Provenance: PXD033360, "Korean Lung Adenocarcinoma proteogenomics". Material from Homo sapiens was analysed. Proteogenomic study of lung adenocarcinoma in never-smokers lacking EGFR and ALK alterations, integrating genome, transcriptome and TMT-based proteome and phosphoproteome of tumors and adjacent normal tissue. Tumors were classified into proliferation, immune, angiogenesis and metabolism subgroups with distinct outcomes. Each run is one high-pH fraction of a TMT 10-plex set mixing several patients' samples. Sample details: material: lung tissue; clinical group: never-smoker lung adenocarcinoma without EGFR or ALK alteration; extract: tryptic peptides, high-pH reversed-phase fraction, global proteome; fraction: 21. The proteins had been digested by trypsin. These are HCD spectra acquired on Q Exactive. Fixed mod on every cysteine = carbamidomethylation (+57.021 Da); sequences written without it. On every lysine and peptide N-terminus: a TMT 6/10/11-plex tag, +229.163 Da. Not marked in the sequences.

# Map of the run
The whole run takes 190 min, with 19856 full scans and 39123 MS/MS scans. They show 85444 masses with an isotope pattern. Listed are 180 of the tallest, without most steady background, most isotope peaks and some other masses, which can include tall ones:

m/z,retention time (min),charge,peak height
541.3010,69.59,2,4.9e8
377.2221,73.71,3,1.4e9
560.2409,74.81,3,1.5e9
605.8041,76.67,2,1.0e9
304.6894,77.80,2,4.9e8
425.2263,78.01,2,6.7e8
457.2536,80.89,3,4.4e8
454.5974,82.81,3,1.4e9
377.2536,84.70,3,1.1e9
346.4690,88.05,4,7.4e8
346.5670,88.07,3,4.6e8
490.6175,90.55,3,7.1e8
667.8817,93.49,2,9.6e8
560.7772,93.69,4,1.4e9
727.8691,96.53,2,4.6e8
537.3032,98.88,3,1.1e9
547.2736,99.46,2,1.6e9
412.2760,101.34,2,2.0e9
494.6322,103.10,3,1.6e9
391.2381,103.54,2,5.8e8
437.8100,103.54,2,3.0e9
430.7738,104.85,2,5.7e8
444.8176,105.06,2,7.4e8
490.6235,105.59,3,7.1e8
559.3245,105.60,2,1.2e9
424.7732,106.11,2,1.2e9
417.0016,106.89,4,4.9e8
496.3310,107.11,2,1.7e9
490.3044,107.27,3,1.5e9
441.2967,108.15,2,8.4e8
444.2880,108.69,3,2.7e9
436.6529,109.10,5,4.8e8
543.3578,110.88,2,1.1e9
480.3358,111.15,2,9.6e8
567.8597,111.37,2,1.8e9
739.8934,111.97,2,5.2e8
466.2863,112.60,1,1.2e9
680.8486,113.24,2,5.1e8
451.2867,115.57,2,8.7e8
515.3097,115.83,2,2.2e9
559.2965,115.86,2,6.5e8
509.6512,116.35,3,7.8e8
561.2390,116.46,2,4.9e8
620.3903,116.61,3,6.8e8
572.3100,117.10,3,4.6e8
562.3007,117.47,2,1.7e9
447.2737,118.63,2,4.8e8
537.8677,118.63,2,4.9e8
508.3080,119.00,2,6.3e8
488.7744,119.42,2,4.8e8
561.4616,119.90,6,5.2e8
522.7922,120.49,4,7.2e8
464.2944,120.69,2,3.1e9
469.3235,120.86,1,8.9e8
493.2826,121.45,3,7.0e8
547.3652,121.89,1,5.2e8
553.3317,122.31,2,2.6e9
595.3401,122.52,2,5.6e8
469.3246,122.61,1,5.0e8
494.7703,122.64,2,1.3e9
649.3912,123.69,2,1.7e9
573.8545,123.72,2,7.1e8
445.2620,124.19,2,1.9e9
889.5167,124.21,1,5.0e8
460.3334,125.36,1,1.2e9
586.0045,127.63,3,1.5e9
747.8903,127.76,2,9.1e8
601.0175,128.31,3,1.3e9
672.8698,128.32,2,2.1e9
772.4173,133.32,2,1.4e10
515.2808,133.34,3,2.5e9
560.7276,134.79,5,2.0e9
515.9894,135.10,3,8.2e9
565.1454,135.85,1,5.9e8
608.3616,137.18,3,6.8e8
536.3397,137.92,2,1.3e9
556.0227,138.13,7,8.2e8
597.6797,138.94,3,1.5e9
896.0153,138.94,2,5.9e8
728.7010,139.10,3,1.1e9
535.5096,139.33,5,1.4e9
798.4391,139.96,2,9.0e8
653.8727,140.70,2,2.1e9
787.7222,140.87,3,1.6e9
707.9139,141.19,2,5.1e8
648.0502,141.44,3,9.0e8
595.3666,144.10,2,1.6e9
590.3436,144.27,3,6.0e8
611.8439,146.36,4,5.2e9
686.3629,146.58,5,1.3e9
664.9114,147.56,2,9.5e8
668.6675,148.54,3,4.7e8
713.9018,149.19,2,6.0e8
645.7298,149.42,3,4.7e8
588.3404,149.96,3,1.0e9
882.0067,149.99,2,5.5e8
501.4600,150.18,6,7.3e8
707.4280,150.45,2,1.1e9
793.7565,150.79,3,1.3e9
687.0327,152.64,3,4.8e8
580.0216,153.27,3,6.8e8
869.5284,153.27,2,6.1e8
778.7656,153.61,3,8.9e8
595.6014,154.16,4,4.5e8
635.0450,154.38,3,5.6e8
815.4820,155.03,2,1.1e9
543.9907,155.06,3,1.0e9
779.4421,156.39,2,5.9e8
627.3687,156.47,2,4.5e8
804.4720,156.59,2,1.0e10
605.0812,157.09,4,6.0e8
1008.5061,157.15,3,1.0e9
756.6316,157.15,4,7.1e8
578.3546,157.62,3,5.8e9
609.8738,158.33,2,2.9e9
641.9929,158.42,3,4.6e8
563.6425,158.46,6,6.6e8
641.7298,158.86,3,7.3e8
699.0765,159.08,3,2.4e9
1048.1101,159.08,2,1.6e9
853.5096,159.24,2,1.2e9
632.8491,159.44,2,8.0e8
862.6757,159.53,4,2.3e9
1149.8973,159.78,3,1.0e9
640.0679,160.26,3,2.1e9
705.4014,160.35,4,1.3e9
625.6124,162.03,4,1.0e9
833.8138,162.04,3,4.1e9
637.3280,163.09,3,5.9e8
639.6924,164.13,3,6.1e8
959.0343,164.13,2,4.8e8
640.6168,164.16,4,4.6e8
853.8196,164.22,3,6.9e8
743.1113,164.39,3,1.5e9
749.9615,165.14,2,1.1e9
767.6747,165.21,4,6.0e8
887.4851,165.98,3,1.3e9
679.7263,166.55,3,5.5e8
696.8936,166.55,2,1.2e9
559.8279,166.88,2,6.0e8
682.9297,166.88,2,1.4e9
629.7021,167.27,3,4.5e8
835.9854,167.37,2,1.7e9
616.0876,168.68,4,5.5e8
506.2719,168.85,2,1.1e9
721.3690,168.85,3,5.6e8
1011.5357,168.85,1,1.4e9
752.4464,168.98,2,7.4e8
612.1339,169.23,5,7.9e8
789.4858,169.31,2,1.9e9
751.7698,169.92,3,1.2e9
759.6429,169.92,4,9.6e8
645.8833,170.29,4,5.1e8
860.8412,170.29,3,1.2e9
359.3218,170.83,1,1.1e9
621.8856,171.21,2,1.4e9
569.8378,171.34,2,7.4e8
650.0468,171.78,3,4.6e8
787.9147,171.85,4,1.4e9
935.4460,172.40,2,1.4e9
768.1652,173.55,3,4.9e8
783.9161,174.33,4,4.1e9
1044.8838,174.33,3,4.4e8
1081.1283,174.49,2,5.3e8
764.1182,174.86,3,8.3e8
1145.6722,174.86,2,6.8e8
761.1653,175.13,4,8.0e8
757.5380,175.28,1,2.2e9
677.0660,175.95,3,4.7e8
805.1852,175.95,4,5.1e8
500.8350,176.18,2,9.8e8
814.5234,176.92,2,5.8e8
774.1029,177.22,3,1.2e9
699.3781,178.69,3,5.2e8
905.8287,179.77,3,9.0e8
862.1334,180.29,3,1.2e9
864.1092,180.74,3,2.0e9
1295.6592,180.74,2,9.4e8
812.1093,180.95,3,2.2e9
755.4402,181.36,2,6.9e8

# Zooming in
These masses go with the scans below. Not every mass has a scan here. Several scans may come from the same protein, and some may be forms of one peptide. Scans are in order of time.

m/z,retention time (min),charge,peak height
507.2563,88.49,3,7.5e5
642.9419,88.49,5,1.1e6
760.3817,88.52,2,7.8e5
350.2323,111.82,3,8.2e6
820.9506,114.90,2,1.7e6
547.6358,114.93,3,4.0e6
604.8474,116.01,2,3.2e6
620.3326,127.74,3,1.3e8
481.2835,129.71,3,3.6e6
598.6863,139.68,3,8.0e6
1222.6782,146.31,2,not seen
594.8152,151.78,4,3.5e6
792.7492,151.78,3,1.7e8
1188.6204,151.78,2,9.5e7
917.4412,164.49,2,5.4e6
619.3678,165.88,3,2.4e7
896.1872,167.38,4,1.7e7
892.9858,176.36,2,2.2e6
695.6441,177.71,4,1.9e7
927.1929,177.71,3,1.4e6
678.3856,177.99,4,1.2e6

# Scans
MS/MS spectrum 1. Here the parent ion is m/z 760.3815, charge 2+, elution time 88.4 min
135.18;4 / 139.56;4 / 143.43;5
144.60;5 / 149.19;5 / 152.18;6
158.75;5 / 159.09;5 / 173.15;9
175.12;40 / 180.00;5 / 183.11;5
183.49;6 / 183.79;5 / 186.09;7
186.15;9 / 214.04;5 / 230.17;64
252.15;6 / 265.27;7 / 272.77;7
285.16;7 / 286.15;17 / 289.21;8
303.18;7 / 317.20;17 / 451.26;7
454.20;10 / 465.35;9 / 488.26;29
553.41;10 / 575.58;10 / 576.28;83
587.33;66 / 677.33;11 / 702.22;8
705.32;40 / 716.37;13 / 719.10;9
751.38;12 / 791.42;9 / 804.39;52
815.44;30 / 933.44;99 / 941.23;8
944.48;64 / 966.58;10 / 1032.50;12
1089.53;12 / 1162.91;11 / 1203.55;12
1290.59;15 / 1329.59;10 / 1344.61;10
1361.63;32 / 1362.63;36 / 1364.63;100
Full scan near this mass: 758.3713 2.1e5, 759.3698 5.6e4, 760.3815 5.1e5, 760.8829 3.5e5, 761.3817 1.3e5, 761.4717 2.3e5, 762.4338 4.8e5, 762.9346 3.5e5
Top candidate: SGSDEVQ(deam)VGQQR
Estimated probability: 0.99
Source protein: Complement C3 (C3, P01024)
Ions assigned: 175.12 [y1+]; 186.09 [int(GQ)]; 230.17 [cleaved tag]; 285.16 [int(VGQ)]; 286.15 [y2-NH3+]; 289.21 [a1+]; 303.18 [y2+]; 317.20 [b1+]; 488.26 [y4+]; 576.28 [b4+]; 587.33 [y5+]; 677.33 [a5+]; 705.32 [b5+]; 716.37 [y6+]; 751.38 [prec-H2O++]; 804.39 [b6+]; 815.44 [y7+]; 933.44 [b7+]; 944.48 [y8+]; 1032.50 [b8+]; 1089.53 [b9+]; 1203.55 [y11+]

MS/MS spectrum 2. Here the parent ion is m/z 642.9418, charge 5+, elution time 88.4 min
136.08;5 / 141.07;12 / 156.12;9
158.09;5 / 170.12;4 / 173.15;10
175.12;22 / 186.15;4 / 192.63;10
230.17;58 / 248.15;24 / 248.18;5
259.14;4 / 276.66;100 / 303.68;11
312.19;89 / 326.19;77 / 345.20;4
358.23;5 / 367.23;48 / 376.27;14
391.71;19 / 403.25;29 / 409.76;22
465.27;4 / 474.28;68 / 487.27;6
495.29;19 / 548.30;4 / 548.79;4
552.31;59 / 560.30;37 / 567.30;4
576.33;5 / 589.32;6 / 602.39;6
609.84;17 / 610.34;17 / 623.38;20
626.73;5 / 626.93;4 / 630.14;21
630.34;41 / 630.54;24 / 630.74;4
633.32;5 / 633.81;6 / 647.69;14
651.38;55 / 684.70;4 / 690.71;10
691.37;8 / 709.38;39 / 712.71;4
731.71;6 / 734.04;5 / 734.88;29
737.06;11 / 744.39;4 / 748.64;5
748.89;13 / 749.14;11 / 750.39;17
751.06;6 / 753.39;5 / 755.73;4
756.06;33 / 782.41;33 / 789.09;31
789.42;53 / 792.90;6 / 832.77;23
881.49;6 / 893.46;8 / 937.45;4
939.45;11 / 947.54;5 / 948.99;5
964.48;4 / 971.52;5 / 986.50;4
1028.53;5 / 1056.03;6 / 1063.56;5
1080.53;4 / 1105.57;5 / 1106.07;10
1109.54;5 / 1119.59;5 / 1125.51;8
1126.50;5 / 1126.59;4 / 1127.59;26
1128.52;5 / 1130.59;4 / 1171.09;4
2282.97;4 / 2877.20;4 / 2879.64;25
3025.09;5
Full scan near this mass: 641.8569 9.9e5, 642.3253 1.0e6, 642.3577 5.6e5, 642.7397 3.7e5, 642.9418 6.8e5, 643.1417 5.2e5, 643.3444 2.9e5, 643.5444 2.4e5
Top candidate: HQGVMVGM(ox)GQKDSYVGDEAQSKR
Estimated probability: 0.90
Source protein: Actin, cytoplasmic 2 (ACTG1, P63261) (or a close relative)
Ions assigned: 136.08 [immonium Y]; 158.09 [y1-NH3+]; 175.12 [y1+]; 230.17 [cleaved tag]; 248.15 [b2++]; 276.66 [b3++]; 326.19 [b4++]; 367.23 [b1+]; 391.71 [b5++]; 409.76 [y5++]; 465.27 [y6-H2O++]; 474.28 [y6++]; 495.29 [b2+]; 552.31 [b3+]; 560.30 [y8++]; 602.39 [y3-NH3+]; 609.84 [y9++]; 610.34 [y9++ 13C]; 623.38 [a4+]; 630.14 [prec-CH4SO^5]; 630.34 [prec-CH4SO^5 13C]; 630.54 [prec-CH4SO^5 13C2]; 630.74 [prec-CH4SO^5 13C3]; 647.69 [y13+++]; 651.38 [b4+]; 691.37 [y10++]; 709.38 [y15+++]; 734.88 [y11++]; 782.41 [b5+]; 881.49 [b6+]; 947.54 [y6+]; 1063.56 [y15++]; 1119.59 [y8+]

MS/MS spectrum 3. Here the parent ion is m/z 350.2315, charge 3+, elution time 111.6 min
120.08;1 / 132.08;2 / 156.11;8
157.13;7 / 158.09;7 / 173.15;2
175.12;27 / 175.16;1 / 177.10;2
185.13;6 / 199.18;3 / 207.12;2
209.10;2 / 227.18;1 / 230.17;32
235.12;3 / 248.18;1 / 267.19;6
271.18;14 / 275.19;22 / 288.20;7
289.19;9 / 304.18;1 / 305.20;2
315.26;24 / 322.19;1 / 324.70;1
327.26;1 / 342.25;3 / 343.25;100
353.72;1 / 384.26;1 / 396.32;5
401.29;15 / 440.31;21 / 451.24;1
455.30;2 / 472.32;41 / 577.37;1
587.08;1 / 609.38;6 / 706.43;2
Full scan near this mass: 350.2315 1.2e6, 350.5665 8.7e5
Top candidate: LPHAILR
Estimated probability: 0.99
Source protein: Actin, cytoplasmic 2 (ACTG1, P63261) (or a close relative)
Ions assigned: 157.13 [int(AI-CO)]; 158.09 [y1-NH3+]; 175.12 [y1+]; 185.13 [int(AI)]; 199.18 [int(IL-CO)]; 207.12 [int(PH-CO)]; 209.10 [int(HA)]; 227.18 [int(IL)]; 230.17 [cleaved tag]; 235.12 [int(PH)]; 271.18 [y2-NH3+]; 288.20 [y2+]; 289.19 [b3++]; 305.20 [y5++]; 315.26 [a1+]; 322.19 [int(HAI)]; 324.70 [b4++]; 343.25 [b1+]; 353.72 [y6++]; 384.26 [y3-NH3+]; 401.29 [y3+]; 440.31 [b2+]; 455.30 [y4-NH3+]; 472.32 [y4+]; 577.37 [b3+]; 609.38 [y5+]; 706.43 [y6+]

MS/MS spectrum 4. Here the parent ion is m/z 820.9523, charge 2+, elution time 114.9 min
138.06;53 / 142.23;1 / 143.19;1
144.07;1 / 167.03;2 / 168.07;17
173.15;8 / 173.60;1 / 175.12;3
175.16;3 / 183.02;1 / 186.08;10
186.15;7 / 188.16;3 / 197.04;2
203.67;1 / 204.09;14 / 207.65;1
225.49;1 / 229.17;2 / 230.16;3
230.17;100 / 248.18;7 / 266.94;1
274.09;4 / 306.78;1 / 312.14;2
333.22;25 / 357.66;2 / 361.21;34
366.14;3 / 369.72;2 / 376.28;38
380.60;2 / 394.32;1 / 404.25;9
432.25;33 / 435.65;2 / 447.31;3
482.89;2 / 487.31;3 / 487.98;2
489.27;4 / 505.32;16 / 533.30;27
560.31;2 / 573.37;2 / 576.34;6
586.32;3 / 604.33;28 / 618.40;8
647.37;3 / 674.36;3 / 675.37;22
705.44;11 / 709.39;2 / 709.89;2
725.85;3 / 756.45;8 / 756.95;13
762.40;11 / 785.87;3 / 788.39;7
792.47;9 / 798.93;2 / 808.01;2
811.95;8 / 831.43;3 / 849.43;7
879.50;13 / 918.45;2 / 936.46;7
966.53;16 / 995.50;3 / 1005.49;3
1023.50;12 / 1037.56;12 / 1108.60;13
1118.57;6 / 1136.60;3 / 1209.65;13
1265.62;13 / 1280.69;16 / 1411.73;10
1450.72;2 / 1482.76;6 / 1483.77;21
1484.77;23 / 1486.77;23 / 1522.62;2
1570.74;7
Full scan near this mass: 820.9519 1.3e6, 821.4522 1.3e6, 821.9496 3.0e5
Top candidate: MATAASSSSLEK
Estimated probability: 0.99
Source protein: Actin, cytoplasmic 2 (ACTG1, P63261) (or a close relative)
Ions assigned: 230.17 [cleaved tag]; 333.22 [a1+]; 361.21 [b1+]; 376.28 [y1+]; 404.25 [a2+]; 432.25 [b2+]; 487.31 [y2-H2O+]; 505.32 [y2+]; 533.30 [b3+]; 576.34 [a4+]; 586.32 [b4-H2O+]; 604.33 [b4+]; 618.40 [y3+]; 647.37 [a5+]; 675.37 [b5+]; 705.44 [y4+]; 762.40 [b6+]; 792.47 [y5+]; 811.95 [prec-H2O++]; 831.43 [b7-H2O+]; 849.43 [b7+]; 879.50 [y6+]; 918.45 [b8-H2O+]; 936.46 [b8+]; 966.53 [y7+]; 995.50 [a9+]; 1005.49 [b9-H2O+]; 1023.50 [b9+]; 1037.56 [y8+]; 1108.60 [y9+]; 1118.57 [b10-H2O+]; 1209.65 [y10+]; 1265.62 [b11+]; 1280.69 [y11+]

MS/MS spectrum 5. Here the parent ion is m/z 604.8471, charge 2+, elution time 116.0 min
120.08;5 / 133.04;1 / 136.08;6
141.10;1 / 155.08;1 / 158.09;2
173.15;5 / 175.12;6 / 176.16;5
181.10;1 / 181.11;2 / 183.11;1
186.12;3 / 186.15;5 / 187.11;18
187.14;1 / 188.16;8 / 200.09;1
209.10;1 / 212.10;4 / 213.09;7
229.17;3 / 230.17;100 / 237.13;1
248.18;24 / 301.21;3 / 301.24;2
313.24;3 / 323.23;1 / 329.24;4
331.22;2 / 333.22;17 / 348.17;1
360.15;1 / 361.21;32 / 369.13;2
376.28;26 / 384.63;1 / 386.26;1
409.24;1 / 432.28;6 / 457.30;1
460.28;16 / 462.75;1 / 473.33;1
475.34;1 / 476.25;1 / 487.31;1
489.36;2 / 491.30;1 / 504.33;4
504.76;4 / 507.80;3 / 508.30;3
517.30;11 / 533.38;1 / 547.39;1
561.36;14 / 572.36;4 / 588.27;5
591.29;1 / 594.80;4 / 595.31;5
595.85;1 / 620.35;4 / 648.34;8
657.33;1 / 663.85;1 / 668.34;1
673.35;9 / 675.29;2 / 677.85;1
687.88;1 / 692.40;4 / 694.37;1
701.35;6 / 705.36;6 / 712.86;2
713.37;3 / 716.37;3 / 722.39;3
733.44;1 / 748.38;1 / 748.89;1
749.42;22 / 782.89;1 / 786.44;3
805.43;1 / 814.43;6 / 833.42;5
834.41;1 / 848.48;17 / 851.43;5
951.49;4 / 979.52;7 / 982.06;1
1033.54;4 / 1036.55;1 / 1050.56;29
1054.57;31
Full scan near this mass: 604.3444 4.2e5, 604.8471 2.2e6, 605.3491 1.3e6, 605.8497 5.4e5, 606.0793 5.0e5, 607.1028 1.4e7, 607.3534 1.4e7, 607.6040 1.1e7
Top candidate: MVGMGQK
Estimated probability: 0.99
Source protein: Actin, cytoplasmic 2 (ACTG1, P63261) (or a close relative)
Ions assigned: 230.17 [cleaved tag]; 333.22 [a1+]; 361.21 [b1+]; 376.28 [y1+]; 432.28 [a2+]; 460.28 [b2+]; 487.31 [y2-NH3+]; 504.33 [y2+]; 517.30 [b3+]; 561.36 [y3+]; 595.85 [prec-H2O++]; 620.35 [a4+]; 648.34 [b4+]; 692.40 [y4+]; 705.36 [b5+]; 749.42 [y5+]; 805.43 [a6+]; 833.42 [b6+]; 848.48 [y6+]

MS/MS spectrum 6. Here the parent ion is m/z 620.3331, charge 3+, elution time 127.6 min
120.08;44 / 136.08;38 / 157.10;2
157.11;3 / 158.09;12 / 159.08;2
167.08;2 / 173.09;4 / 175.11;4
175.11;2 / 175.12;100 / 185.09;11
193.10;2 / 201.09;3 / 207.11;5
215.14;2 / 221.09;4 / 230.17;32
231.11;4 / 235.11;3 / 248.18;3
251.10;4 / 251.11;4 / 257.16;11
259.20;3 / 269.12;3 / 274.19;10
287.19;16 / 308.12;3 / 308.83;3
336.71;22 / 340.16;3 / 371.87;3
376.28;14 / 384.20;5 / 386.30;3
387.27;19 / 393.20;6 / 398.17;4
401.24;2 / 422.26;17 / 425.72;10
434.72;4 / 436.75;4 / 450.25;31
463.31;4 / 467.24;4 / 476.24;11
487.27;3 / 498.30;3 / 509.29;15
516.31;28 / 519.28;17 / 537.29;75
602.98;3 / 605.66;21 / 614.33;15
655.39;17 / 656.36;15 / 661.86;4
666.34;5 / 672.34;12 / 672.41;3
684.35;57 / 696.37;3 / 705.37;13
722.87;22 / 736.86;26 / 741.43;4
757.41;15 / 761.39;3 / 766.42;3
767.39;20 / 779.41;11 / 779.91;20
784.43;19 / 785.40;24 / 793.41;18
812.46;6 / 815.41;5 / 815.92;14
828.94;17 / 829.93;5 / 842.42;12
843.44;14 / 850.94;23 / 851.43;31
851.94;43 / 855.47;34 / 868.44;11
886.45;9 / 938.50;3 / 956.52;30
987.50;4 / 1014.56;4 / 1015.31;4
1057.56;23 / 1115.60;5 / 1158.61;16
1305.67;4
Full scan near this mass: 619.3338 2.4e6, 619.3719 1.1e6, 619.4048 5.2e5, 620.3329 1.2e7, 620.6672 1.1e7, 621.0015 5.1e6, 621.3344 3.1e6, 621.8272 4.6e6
Top candidate: GYSFTTTAEREIVR
Estimated probability: 0.99
Source protein: Actin, cytoplasmic 2 (ACTG1, P63261) (or a close relative)
Ions assigned: 120.08 [immonium F]; 136.08 [immonium Y]; 157.11 [y1-H2O+]; 158.09 [y1-NH3+]; 173.09 [int(TA)]; 175.12 [y1+]; 201.09 [int(AE)]; 207.11 [int(SF-CO)]; 230.17 [cleaved tag]; 235.11 [int(SF)]; 251.10 [int(YS)]; 257.16 [y2-NH3+]; 259.20 [a1+]; 274.19 [y2+]; 287.19 [b1+]; 336.71 [y5++]; 387.27 [y3+]; 398.17 [int(YSF)]; 401.24 [y6++]; 422.26 [a2+]; 436.75 [y7++]; 450.25 [b2+]; 487.27 [y8++]; 498.30 [y4-H2O+]; 509.29 [a3+]; 516.31 [y4+]; 519.28 [b3-H2O+]; 537.29 [b3+]; 614.33 [prec-H2O+++]; 655.39 [y5-NH3+]; 656.36 [a4+]; 661.86 [y11++]; 666.34 [b4-H2O+]; 672.34 [b10++]; 672.41 [y5+]; 684.35 [b4+]; 696.37 [y12-H2O++]; 705.37 [y12++]; 736.86 [b11++]; 757.41 [a5+]; 767.39 [b5-H2O+]; 784.43 [y6-NH3+]; 785.40 [b5+]; 793.41 [b12++]; 855.47 [y7-NH3+]; 868.44 [b6-H2O+]; 886.45 [b6+]; 956.52 [y8-NH3+]; 987.50 [b7+]; 1057.56 [y9-NH3+]; 1158.61 [y10-NH3+]; 1305.67 [y11-NH3+]

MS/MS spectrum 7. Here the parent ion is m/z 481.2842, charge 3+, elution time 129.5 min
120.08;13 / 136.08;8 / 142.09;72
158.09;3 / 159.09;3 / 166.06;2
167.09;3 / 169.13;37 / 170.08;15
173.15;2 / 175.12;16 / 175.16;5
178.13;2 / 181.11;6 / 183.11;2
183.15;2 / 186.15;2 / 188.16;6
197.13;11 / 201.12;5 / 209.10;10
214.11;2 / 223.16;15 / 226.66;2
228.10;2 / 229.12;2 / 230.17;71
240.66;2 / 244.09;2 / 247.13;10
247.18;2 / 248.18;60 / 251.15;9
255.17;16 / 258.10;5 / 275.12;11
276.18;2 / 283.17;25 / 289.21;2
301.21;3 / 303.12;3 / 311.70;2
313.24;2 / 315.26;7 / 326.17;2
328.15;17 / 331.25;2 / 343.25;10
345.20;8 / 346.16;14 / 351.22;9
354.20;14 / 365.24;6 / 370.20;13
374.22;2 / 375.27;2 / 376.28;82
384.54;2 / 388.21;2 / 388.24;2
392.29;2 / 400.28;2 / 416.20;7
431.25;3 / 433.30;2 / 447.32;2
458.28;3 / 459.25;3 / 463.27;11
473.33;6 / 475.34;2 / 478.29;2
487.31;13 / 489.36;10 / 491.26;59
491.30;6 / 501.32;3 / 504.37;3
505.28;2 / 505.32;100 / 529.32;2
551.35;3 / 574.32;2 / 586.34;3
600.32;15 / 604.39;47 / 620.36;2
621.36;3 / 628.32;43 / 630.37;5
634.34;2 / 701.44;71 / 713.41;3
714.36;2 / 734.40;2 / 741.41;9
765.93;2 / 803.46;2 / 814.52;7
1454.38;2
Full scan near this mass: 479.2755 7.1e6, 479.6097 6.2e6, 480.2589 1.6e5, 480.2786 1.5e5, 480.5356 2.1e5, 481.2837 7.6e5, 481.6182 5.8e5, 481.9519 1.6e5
Top candidate: no peptide assigned

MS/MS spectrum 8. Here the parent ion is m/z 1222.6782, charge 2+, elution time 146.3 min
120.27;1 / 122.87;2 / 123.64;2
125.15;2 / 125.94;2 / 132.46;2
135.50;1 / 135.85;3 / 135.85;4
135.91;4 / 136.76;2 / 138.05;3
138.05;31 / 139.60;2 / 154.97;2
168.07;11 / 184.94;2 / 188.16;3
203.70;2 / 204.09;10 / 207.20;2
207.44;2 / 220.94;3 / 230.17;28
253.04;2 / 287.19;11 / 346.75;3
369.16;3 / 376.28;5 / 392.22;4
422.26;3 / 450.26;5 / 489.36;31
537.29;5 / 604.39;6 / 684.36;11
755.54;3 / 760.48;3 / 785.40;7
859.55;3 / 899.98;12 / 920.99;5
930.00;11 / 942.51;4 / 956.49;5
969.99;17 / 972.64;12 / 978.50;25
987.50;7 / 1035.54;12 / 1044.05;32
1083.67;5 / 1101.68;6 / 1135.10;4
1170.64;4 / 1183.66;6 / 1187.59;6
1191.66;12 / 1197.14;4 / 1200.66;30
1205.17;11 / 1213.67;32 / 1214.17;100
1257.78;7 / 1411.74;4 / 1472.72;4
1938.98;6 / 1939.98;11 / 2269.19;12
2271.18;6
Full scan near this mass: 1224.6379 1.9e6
Against scan 6, this peptide measures about 585.36 Da heavier. The peaks in common include that scan's b1+, b2+, b3+, b4+, b5+ and b7+. Moved by the same mass: scan 6's y1+ to 760.48 (y4+ here), y2+ to 859.55 (y5+ here), y3+ to 972.64 (y6+ here), y4+ to 1101.68 (y7+ here), y5+ to 1257.78 (y8+ here).
Top candidate: GYSFTTTAEREIVRDIK
Estimated probability: 0.99
Source protein: Actin, cytoplasmic 2 (ACTG1, P63261) (or a close relative)
Ions assigned: 230.17 [cleaved tag]; 287.19 [b1+]; 376.28 [y1+]; 422.26 [a2+]; 450.26 [b2+]; 489.36 [y2+]; 537.29 [b3+]; 604.39 [y3+]; 684.36 [b4+]; 760.48 [y4+]; 785.40 [b5+]; 859.55 [y5+]; 920.99 [b14++]; 969.99 [b15-NH3++]; 972.64 [y6+]; 978.50 [b15++]; 987.50 [b7+]; 1083.67 [y7-H2O+]; 1101.68 [y7+]; 1187.59 [b9+]; 1213.67 [prec-H2O++]; 1214.17 [prec-NH3++]; 1257.78 [y8+]; 1472.72 [b11+]; 1938.98 [b15-NH3+]; 1939.98 [b15-NH3+ 13C]

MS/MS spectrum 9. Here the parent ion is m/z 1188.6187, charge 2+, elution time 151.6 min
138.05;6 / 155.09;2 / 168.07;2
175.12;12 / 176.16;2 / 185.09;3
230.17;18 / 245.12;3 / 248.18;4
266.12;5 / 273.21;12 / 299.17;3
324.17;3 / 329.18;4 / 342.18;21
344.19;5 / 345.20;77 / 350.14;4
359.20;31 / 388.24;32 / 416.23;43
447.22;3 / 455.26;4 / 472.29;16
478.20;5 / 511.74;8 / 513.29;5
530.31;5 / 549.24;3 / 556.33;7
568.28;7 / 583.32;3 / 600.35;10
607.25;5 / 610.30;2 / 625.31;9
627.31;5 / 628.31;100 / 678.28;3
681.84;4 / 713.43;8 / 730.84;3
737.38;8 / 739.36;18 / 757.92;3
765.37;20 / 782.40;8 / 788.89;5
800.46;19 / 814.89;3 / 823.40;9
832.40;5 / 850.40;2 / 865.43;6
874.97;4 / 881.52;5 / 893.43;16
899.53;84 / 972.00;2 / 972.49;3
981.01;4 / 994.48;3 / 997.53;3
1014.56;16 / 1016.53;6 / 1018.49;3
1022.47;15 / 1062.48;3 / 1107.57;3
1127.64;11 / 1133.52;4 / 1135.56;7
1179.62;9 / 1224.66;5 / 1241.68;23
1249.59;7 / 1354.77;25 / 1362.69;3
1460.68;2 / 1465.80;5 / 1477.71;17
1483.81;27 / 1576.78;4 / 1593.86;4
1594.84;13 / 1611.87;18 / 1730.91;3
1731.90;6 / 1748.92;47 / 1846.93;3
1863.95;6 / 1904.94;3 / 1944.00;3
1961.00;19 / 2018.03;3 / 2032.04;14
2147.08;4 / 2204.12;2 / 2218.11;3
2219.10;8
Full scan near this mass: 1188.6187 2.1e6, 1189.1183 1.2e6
Top candidate: DAPDHQELNLDVSLQLPSR
Estimated probability: 0.99
Source protein: Complement C3 (C3, P01024)
Ions assigned: 175.12 [y1+]; 185.09 [int(PS)]; 230.17 [cleaved tag]; 245.12 [y2-NH3+]; 266.12 [int(HQ)]; 329.18 [int(SLQ)]; 342.18 [y3-NH3+]; 345.20 [b1+]; 350.14 [int(PDH)]; 359.20 [y3+]; 388.24 [a2+]; 416.23 [b2+]; 455.26 [y4-NH3+]; 472.29 [y4+]; 478.20 [int(PDHQ)]; 513.29 [b3+]; 583.32 [y5-NH3+]; 600.35 [y5+]; 607.25 [int(PDHQE)]; 610.30 [b4-H2O+]; 625.31 [b9++]; 628.31 [b4+]; 681.84 [b10++]; 713.43 [y6+]; 730.84 [b11-NH3++]; 737.38 [a5+]; 739.36 [b11++]; 765.37 [b5+]; 788.89 [b12++]; 800.46 [y7+]; 823.40 [b13-H2O++]; 832.40 [b13++]; 865.43 [a6+]; 874.97 [y15++]; 881.52 [y8-H2O+]; 893.43 [b6+]; 899.53 [y8+]; 972.00 [y17-H2O++]; 972.49 [y17-NH3++]; 981.01 [y17++]; 994.48 [a7+]; 997.53 [y9-NH3+]; 1014.56 [y9+]; 1016.53 [y18++]; 1022.47 [b7+]; 1107.57 [a8+]; 1127.64 [y10+]; 1135.56 [b8+]; 1179.62 [prec-H2O++]; 1224.66 [y11-NH3+]; 1241.68 [y11+]; 1249.59 [b9+]; 1354.77 [y12+]; 1362.69 [b10+]; 1460.68 [b11-NH3+]; 1465.80 [y13-H2O+]; 1477.71 [b11+]; 1483.81 [y13+]; 1576.78 [b12+]; 1593.86 [y14-H2O+]; 1594.84 [y14-NH3+]; 1611.87 [y14+]; 1730.91 [y15-H2O+]; 1731.90 [y15-NH3+]; 1748.92 [y15+]; 1846.93 [y16-NH3+]; 1863.95 [y16+]; 1904.94 [b15+]; 1961.00 [y17+]; 2018.03 [b16+]; 2032.04 [y18+]

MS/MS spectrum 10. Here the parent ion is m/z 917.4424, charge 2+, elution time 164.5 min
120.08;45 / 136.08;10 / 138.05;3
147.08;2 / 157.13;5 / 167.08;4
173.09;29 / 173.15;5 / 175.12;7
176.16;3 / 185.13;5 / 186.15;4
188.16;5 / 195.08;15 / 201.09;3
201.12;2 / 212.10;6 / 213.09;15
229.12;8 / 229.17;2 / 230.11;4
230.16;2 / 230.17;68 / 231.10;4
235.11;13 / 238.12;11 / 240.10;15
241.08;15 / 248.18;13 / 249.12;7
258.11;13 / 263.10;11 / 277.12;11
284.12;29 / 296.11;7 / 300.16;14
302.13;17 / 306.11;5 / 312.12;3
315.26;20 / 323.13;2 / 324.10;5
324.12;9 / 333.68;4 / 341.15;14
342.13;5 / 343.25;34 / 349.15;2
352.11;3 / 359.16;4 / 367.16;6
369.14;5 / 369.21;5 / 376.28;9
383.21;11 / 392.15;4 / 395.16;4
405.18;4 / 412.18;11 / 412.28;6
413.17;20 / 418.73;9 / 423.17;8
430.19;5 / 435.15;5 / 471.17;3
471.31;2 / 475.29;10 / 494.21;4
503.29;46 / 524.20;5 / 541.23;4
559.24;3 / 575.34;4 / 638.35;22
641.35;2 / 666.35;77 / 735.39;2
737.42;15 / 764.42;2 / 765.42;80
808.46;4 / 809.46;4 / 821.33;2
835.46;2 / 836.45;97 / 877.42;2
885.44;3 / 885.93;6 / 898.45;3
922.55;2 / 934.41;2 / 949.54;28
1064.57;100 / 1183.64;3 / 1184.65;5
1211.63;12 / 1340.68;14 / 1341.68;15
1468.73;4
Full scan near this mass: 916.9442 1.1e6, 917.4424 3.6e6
Top candidate: LCYVALDFEQEM(ox)A
Estimated probability: 0.90
Source protein: Actin, cytoplasmic 2 (ACTG1, P63261) (or a close relative)
Ions assigned: 120.08 [immonium F]; 136.08 [immonium Y]; 157.13 [int(AL-CO)]; 173.09 [y2-CH4SO+]; 185.13 [int(AL)]; 201.12 [int(LD-CO)]; 229.12 [int(LD)]; 230.11 [int(EQ-CO)]; 230.17 [cleaved tag]; 235.11 [int(DF-CO)]; 240.10 [int(EQ-H2O)]; 249.12 [int(FE-CO)]; 258.11 [int(EQ)]; 263.10 [int(DF)]; 277.12 [int(FE)]; 296.11 [int(CY-CO)]; 300.16 [int(ALD)]; 302.13 [y3-CH4SO+]; 315.26 [a1+]; 324.10 [int(CY)]; 343.25 [b1+]; 392.15 [int(DFE)]; 405.18 [int(FEQ)]; 423.17 [int(CYV)]; 430.19 [y4-CH4SO+]; 475.29 [a2+]; 494.21 [int(CYVA)]; 503.29 [b2+]; 559.24 [y5-CH4SO+]; 638.35 [a3+]; 666.35 [b3+]; 737.42 [a4+]; 765.42 [b4+]; 808.46 [a5+]; 821.33 [y7-CH4SO+]; 836.45 [b5+]; 885.44 [prec-CH4SO++]; 885.93 [prec-CH4SO++ 13C]; 934.41 [y8-CH4SO+]; 949.54 [b6+]; 1064.57 [b7+]; 1183.64 [a8+]; 1211.63 [b8+]; 1340.68 [b9+]; 1341.68 [b9+ 13C]; 1468.73 [b10+]

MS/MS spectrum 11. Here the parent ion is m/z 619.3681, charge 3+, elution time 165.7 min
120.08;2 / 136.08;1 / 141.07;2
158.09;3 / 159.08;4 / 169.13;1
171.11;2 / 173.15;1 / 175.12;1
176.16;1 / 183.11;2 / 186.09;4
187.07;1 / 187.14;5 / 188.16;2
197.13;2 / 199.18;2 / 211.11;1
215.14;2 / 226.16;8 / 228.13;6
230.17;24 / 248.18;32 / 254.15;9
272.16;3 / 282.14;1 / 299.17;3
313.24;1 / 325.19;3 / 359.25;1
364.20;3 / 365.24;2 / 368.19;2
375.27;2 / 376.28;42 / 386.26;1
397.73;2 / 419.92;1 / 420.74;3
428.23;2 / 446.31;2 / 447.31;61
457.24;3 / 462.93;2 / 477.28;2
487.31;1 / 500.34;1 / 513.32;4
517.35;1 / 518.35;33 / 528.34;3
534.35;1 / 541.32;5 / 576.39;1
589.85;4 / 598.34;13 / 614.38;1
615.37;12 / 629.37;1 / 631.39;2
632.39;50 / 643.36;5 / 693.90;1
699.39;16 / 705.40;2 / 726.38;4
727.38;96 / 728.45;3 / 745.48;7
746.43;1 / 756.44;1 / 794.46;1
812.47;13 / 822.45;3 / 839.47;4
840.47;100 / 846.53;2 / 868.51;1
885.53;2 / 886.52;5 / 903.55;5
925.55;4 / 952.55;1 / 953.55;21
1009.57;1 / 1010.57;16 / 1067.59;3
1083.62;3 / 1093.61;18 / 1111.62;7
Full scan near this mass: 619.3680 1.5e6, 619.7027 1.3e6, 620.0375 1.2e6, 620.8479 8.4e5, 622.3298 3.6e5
Top candidate: Q(-nh3)SLGELIGTLNAAK
Estimated probability: 0.70
Source protein: Triosephosphate isomerase (TPI1, P60174), if the peptide is right
Ions assigned: 141.07 [int(GT-H2O)]; 158.09 [int(NA-CO)]; 159.08 [int(GT)]; 171.11 [int(LG)]; 186.09 [int(NA)]; 187.07 [int(GE)]; 187.14 [int(TL-CO)]; 197.13 [int(TL-H2O)]; 215.14 [int(TL)]; 228.13 [int(LN)]; 230.17 [cleaved tag]; 254.15 [int(IGT-H2O)]; 272.16 [int(IGT)]; 299.17 [int(LNA)]; 359.25 [y1-NH3+]; 376.28 [y1+]; 428.23 [b2+]; 447.31 [y2+]; 500.34 [y3-H2O+]; 513.32 [a3+]; 518.35 [y3+]; 541.32 [b3+]; 598.34 [b4+]; 615.37 [y4-NH3+]; 632.39 [y4+]; 699.39 [a5+]; 727.38 [b5+]; 728.45 [y5-NH3+]; 745.48 [y5+]; 812.47 [a6+]; 822.45 [b6-H2O+]; 840.47 [b6+]; 846.53 [y6+]; 885.53 [y7-H2O+]; 886.52 [y7-NH3+]; 903.55 [y7+]; 925.55 [a7+]; 953.55 [b7+]; 1010.57 [b8+]; 1083.62 [a9+]; 1093.61 [b9-H2O+]; 1111.62 [b9+]

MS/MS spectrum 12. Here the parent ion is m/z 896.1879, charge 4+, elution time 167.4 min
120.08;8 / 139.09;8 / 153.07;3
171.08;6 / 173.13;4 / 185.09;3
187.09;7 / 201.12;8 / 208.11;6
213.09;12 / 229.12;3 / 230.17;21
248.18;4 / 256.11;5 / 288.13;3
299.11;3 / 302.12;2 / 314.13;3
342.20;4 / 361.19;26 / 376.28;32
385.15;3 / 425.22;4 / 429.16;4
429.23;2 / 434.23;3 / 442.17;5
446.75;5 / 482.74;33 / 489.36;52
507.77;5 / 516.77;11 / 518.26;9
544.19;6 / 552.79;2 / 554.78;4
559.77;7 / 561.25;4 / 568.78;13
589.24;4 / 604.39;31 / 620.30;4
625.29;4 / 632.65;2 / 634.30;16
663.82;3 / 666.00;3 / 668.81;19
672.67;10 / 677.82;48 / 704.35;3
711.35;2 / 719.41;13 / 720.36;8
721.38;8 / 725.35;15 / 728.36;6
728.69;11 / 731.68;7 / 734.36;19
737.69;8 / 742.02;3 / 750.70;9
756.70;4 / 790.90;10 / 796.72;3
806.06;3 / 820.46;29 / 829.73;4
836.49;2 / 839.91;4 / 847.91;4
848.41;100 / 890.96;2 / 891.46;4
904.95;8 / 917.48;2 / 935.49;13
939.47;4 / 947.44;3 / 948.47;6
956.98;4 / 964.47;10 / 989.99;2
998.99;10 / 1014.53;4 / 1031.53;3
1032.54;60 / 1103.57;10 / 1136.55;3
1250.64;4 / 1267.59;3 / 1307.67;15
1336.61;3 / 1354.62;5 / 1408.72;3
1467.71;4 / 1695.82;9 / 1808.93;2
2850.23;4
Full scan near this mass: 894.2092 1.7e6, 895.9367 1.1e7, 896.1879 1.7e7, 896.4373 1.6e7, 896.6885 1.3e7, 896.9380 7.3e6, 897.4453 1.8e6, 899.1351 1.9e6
Top candidate: YRGDQDATMSILDISM(ox)MTGFAPDTDDLK
Estimated probability: 0.60
Alternatives: YRGDQDATMSILDISMM(ox)TGFAPDTDDLK, 0.35
The fragments leave the site open.
Source protein: Complement C3 (C3, P01024)
Ions assigned for the leading candidate: 120.08 [immonium F]; 173.13 [int(SI-CO)]; 185.09 [int(PD-CO)]; 201.12 [int(SI)]; 213.09 [int(PD)]; 229.12 [int(LD)]; 230.17 [cleaved tag]; 314.13 [int(PDT)]; 342.20 [int(ILD)]; 361.19 [b4++]; 376.28 [y1+]; 425.22 [b5++]; 429.16 [int(PDTD)]; 429.23 [int(SILD)]; 482.74 [b6++]; 489.36 [y2+]; 507.77 [y7-H2O++]; 516.77 [y7++]; 518.26 [b7++]; 544.19 [int(PDTDD)]; 559.77 [b8-H2O++]; 568.78 [b8++]; 604.39 [y3+]; 625.29 [b9-H2O++]; 634.30 [b9++]; 668.81 [b10-H2O++]; 677.82 [b10++]; 704.35 [b4-NH3+]; 719.41 [y4+]; 721.38 [b4+]; 725.35 [b11-H2O++]; 734.36 [b11++]; 790.90 [b12++]; 820.46 [y5+]; 839.91 [b13-NH3++]; 848.41 [b13++]; 904.95 [b14++]; 917.48 [y6-H2O+]; 935.49 [y6+]; 939.47 [b15-H2O++]; 947.44 [b6-NH3+]; 948.47 [b15++]; 964.47 [b6+]; 1014.53 [y7-H2O+]; 1032.54 [y7+]; 1103.57 [y8+]; 1136.55 [b8+]; 1250.64 [y9+]; 1267.59 [b9+]; 1307.67 [y10+]; 1336.61 [b10-H2O+]; 1354.62 [b10+]; 1408.72 [y11+]; 1467.71 [b11+]; 1695.82 [b13+]

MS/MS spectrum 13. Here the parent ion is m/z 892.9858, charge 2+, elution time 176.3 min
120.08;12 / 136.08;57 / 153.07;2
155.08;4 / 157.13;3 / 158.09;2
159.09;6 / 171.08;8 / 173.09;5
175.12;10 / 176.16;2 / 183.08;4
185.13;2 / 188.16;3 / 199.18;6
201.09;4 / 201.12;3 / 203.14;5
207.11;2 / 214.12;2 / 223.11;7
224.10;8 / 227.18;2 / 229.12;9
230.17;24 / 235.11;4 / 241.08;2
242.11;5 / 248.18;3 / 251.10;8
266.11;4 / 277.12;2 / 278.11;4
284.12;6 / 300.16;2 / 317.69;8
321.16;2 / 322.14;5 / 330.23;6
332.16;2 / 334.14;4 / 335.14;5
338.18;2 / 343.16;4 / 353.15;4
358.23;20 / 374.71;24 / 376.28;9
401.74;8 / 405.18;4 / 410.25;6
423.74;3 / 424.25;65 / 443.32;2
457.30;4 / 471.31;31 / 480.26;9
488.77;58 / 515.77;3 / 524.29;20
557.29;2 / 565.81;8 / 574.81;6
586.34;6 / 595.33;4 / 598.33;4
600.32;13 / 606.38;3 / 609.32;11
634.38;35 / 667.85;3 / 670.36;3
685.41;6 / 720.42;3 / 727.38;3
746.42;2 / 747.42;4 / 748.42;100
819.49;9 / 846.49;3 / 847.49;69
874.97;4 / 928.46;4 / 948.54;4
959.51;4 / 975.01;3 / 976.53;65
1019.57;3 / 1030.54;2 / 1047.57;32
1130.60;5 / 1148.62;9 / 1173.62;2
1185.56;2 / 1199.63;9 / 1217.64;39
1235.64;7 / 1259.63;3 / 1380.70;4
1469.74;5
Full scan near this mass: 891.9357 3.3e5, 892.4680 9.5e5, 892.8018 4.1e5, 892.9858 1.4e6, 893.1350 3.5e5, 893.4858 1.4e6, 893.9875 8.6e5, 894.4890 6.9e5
Top candidate: QLYNVEATSYALLA
Estimated probability: 0.99
Source protein: Complement C3 (C3, P01024)
Ions assigned: 136.08 [immonium Y]; 155.08 [int(AT-H2O)]; 173.09 [int(AT)]; 183.08 [int(EA-H2O)]; 185.13 [y2-H2O+]; 199.18 [int(LL-CO)]; 201.09 [int(EA)]; 201.12 [int(VE-CO)]; 203.14 [y2+]; 207.11 [int(YA-CO)]; 214.12 [int(NV)]; 223.11 [int(SY-CO)]; 227.18 [int(LL)]; 229.12 [int(VE)]; 230.17 [cleaved tag]; 235.11 [int(YA)]; 251.10 [int(SY)]; 278.11 [int(YN)]; 300.16 [int(VEA)]; 322.14 [int(SYA)]; 330.23 [a1+]; 343.16 [int(NVE)]; 358.23 [b1+]; 443.32 [a2+]; 471.31 [b2+]; 606.38 [a3+]; 634.38 [b3+]; 720.42 [a4+]; 748.42 [b4+]; 819.49 [a5+]; 847.49 [b5+]; 948.54 [a6+]; 959.51 [b6-NH3+]; 976.53 [b6+]; 1019.57 [a7+]; 1030.54 [b7-NH3+]; 1047.57 [b7+]; 1130.60 [b8-H2O+]; 1148.62 [b8+]; 1217.64 [b9-H2O+]; 1235.64 [b9+]; 1380.70 [b10-H2O+]; 1469.74 [b11+]

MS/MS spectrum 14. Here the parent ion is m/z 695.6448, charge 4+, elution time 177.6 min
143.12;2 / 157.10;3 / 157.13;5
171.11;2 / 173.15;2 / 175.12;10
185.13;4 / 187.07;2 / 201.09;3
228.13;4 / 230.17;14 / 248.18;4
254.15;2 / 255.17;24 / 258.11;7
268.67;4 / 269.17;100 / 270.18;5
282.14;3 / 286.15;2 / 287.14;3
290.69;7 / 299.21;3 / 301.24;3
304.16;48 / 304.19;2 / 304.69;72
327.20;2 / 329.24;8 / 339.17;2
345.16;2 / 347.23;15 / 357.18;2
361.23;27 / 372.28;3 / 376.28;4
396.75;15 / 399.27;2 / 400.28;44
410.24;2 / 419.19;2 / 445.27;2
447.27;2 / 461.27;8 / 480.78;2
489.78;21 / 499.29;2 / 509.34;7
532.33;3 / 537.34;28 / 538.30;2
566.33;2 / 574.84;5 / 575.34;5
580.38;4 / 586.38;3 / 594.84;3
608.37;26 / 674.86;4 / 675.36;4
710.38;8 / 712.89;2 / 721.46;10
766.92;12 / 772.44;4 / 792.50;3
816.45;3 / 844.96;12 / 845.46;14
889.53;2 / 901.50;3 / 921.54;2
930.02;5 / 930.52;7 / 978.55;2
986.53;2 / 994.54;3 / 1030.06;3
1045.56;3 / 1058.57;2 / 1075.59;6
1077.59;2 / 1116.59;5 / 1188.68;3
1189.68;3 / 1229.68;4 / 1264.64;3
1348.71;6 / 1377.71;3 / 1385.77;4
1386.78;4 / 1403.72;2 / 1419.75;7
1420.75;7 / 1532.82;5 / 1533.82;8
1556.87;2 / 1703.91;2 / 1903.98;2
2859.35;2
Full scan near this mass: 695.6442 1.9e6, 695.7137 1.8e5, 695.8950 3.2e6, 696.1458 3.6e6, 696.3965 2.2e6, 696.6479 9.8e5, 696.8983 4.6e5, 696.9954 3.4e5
Top candidate: VAHALAEGLGVIACIGEKLDER
Estimated probability: 0.99
Source protein: Triosephosphate isomerase (TPI1, P60174)
Ions assigned: 143.12 [int(GL-CO)]; 157.10 [int(GV)]; 157.13 [int(AL-CO)]; 171.11 [int(GL)]; 175.12 [y1+]; 185.13 [int(AL)]; 187.07 [int(EG)]; 201.09 [int(AE)]; 228.13 [int(GLG)]; 230.17 [cleaved tag]; 258.11 [int(AEG)]; 269.17 [b3++]; 270.18 [int(LGV)]; 286.15 [y2-H2O+]; 287.14 [y2-NH3+]; 301.24 [a1+]; 304.16 [y2+]; 304.69 [b4++]; 327.20 [int(GLGV)]; 329.24 [b1+]; 345.16 [int(IAC)]; 357.18 [int(EGLG)]; 361.23 [b5++]; 372.28 [a2+]; 396.75 [b6++]; 400.28 [b2+]; 419.19 [y3+]; 445.27 [y5++]; 461.27 [b7++]; 480.78 [b8-H2O++]; 489.78 [b8++]; 509.34 [a3+]; 537.34 [b3+]; 538.30 [y7++]; 574.84 [b10++]; 575.34 [b10++ 13C]; 580.38 [a4+]; 586.38 [int(KLD)]; 594.84 [y8++]; 608.37 [b4+]; 674.86 [y9++]; 675.36 [y9++ 13C]; 710.38 [y10++]; 721.46 [b5+]; 766.92 [y11++]; 792.50 [b6+]; 816.45 [y12++]; 844.96 [y13++]; 845.46 [y13++ 13C]; 889.53 [y5+]; 901.50 [y14++]; 921.54 [b7+]; 930.02 [y15++]; 930.52 [y15++ 13C]; 978.55 [b8+]; 994.54 [y16++]; 1030.06 [y17++]; 1058.57 [y7-NH3+]; 1075.59 [y7+]; 1077.59 [y18-H2O++]; 1188.68 [y8+]; 1189.68 [y8+ 13C]; 1348.71 [y9+]; 1419.75 [y10+]; 1420.75 [y10+ 13C]; 1532.82 [y11+]; 1533.82 [y11+ 13C]

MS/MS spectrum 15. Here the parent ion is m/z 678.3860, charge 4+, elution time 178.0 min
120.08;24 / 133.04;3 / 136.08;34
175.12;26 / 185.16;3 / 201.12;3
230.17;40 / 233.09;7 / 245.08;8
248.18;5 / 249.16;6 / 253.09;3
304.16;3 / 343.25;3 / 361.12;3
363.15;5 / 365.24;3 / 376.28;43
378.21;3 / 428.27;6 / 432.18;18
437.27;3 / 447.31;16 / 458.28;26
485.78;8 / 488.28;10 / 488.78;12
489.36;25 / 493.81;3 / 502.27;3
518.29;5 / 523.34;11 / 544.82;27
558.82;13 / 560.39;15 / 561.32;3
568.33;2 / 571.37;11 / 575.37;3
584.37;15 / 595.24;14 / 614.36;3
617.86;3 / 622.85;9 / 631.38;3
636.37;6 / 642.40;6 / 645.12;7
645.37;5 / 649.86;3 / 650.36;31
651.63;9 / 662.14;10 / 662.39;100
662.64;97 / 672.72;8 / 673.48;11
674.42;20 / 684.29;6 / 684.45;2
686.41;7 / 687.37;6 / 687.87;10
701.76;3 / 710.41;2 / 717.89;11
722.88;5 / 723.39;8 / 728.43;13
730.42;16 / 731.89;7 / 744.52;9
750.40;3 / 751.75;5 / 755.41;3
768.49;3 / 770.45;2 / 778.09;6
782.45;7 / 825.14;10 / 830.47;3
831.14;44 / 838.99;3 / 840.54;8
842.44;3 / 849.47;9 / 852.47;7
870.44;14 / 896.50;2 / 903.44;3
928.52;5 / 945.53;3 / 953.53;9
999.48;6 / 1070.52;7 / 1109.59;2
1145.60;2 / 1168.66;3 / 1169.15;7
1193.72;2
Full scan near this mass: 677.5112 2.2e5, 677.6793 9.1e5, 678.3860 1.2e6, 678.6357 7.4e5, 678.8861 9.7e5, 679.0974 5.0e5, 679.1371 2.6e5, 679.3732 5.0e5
Top candidate: LDLAGRDLTDYLM(ox)KILTER
Estimated probability: 0.99
Source protein: Actin, cytoplasmic 2 (ACTG1, P63261) (or a close relative)
Ions assigned: 136.08 [immonium Y]; 175.12 [y1+]; 230.17 [cleaved tag]; 304.16 [y2+]; 343.25 [b1+]; 428.27 [b6++]; 458.28 [b2+]; 485.78 [b7++]; 518.29 [y4+]; 568.33 [y7++]; 571.37 [b3+]; 631.38 [y5+]; 642.40 [b4+]; 650.36 [b10++]; 662.39 [prec-CH4SO++++]; 662.64 [prec-CH4SO++++ 13C]; 722.88 [b11-H2O++]; 723.39 [b11-H2O++ 13C]; 731.89 [b11++]; 751.75 [y17+++]; 755.41 [y10-NH3++]; 953.53 [b7-NH3+]

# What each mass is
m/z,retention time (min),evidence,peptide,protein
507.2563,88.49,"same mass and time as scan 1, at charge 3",SGSDEVQ(deam)VGQQR,C3
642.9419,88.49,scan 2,HQGVMVGM(ox)GQKDSYVGDEAQSKR,ACTG1 (or a close relative)
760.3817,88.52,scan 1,SGSDEVQ(deam)VGQQR,C3
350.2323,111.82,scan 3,LPHAILR,ACTG1 (or a close relative)
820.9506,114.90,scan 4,MATAASSSSLEK,ACTG1 (or a close relative)
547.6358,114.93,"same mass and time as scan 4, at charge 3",MATAASSSSLEK,ACTG1 (or a close relative)
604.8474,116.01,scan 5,MVGMGQK,ACTG1 (or a close relative)
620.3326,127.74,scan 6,GYSFTTTAEREIVR,ACTG1 (or a close relative)
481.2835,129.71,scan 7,not assigned,-
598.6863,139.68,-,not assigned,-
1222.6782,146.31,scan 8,GYSFTTTAEREIVRDIK,ACTG1 (or a close relative)
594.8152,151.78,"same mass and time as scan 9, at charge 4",DAPDHQELNLDVSLQLPSR,C3
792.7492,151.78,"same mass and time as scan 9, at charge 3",DAPDHQELNLDVSLQLPSR,C3
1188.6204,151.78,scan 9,DAPDHQELNLDVSLQLPSR,C3
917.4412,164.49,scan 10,LCYVALDFEQEM(ox)A,ACTG1 (or a close relative)
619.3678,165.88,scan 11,Q(-nh3)SLGELIGTLNAAK (uncertain),"TPI1, if the peptide is right"
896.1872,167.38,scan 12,YRGDQDATMSILDISM(ox)MTGFAPDTDDLK (site uncertain),C3
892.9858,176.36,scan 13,QLYNVEATSYALLA,C3
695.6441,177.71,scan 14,VAHALAEGLGVIACIGEKLDER,TPI1
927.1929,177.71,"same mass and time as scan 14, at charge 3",VAHALAEGLGVIACIGEKLDER,TPI1
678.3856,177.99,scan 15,LDLAGRDLTDYLM(ox)KILTER,ACTG1 (or a close relative)

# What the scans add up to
- Scans 1, 9, 12 and 13: 4 peptides of Complement C3 (C3, P01024). These scans cover residues 1226-1239, 1285-1303, 1392-1419 and 1571-1582 of its 1663 residues.
- Scans 2, 3, 4, 5, 6, 8, 10 and 15: 8 peptides of Actin, cytoplasmic 2 (ACTG1, P63261). These scans cover residues 40-62, 171-213 and 216-238 of its 375 residues. Each could also come from a close relative.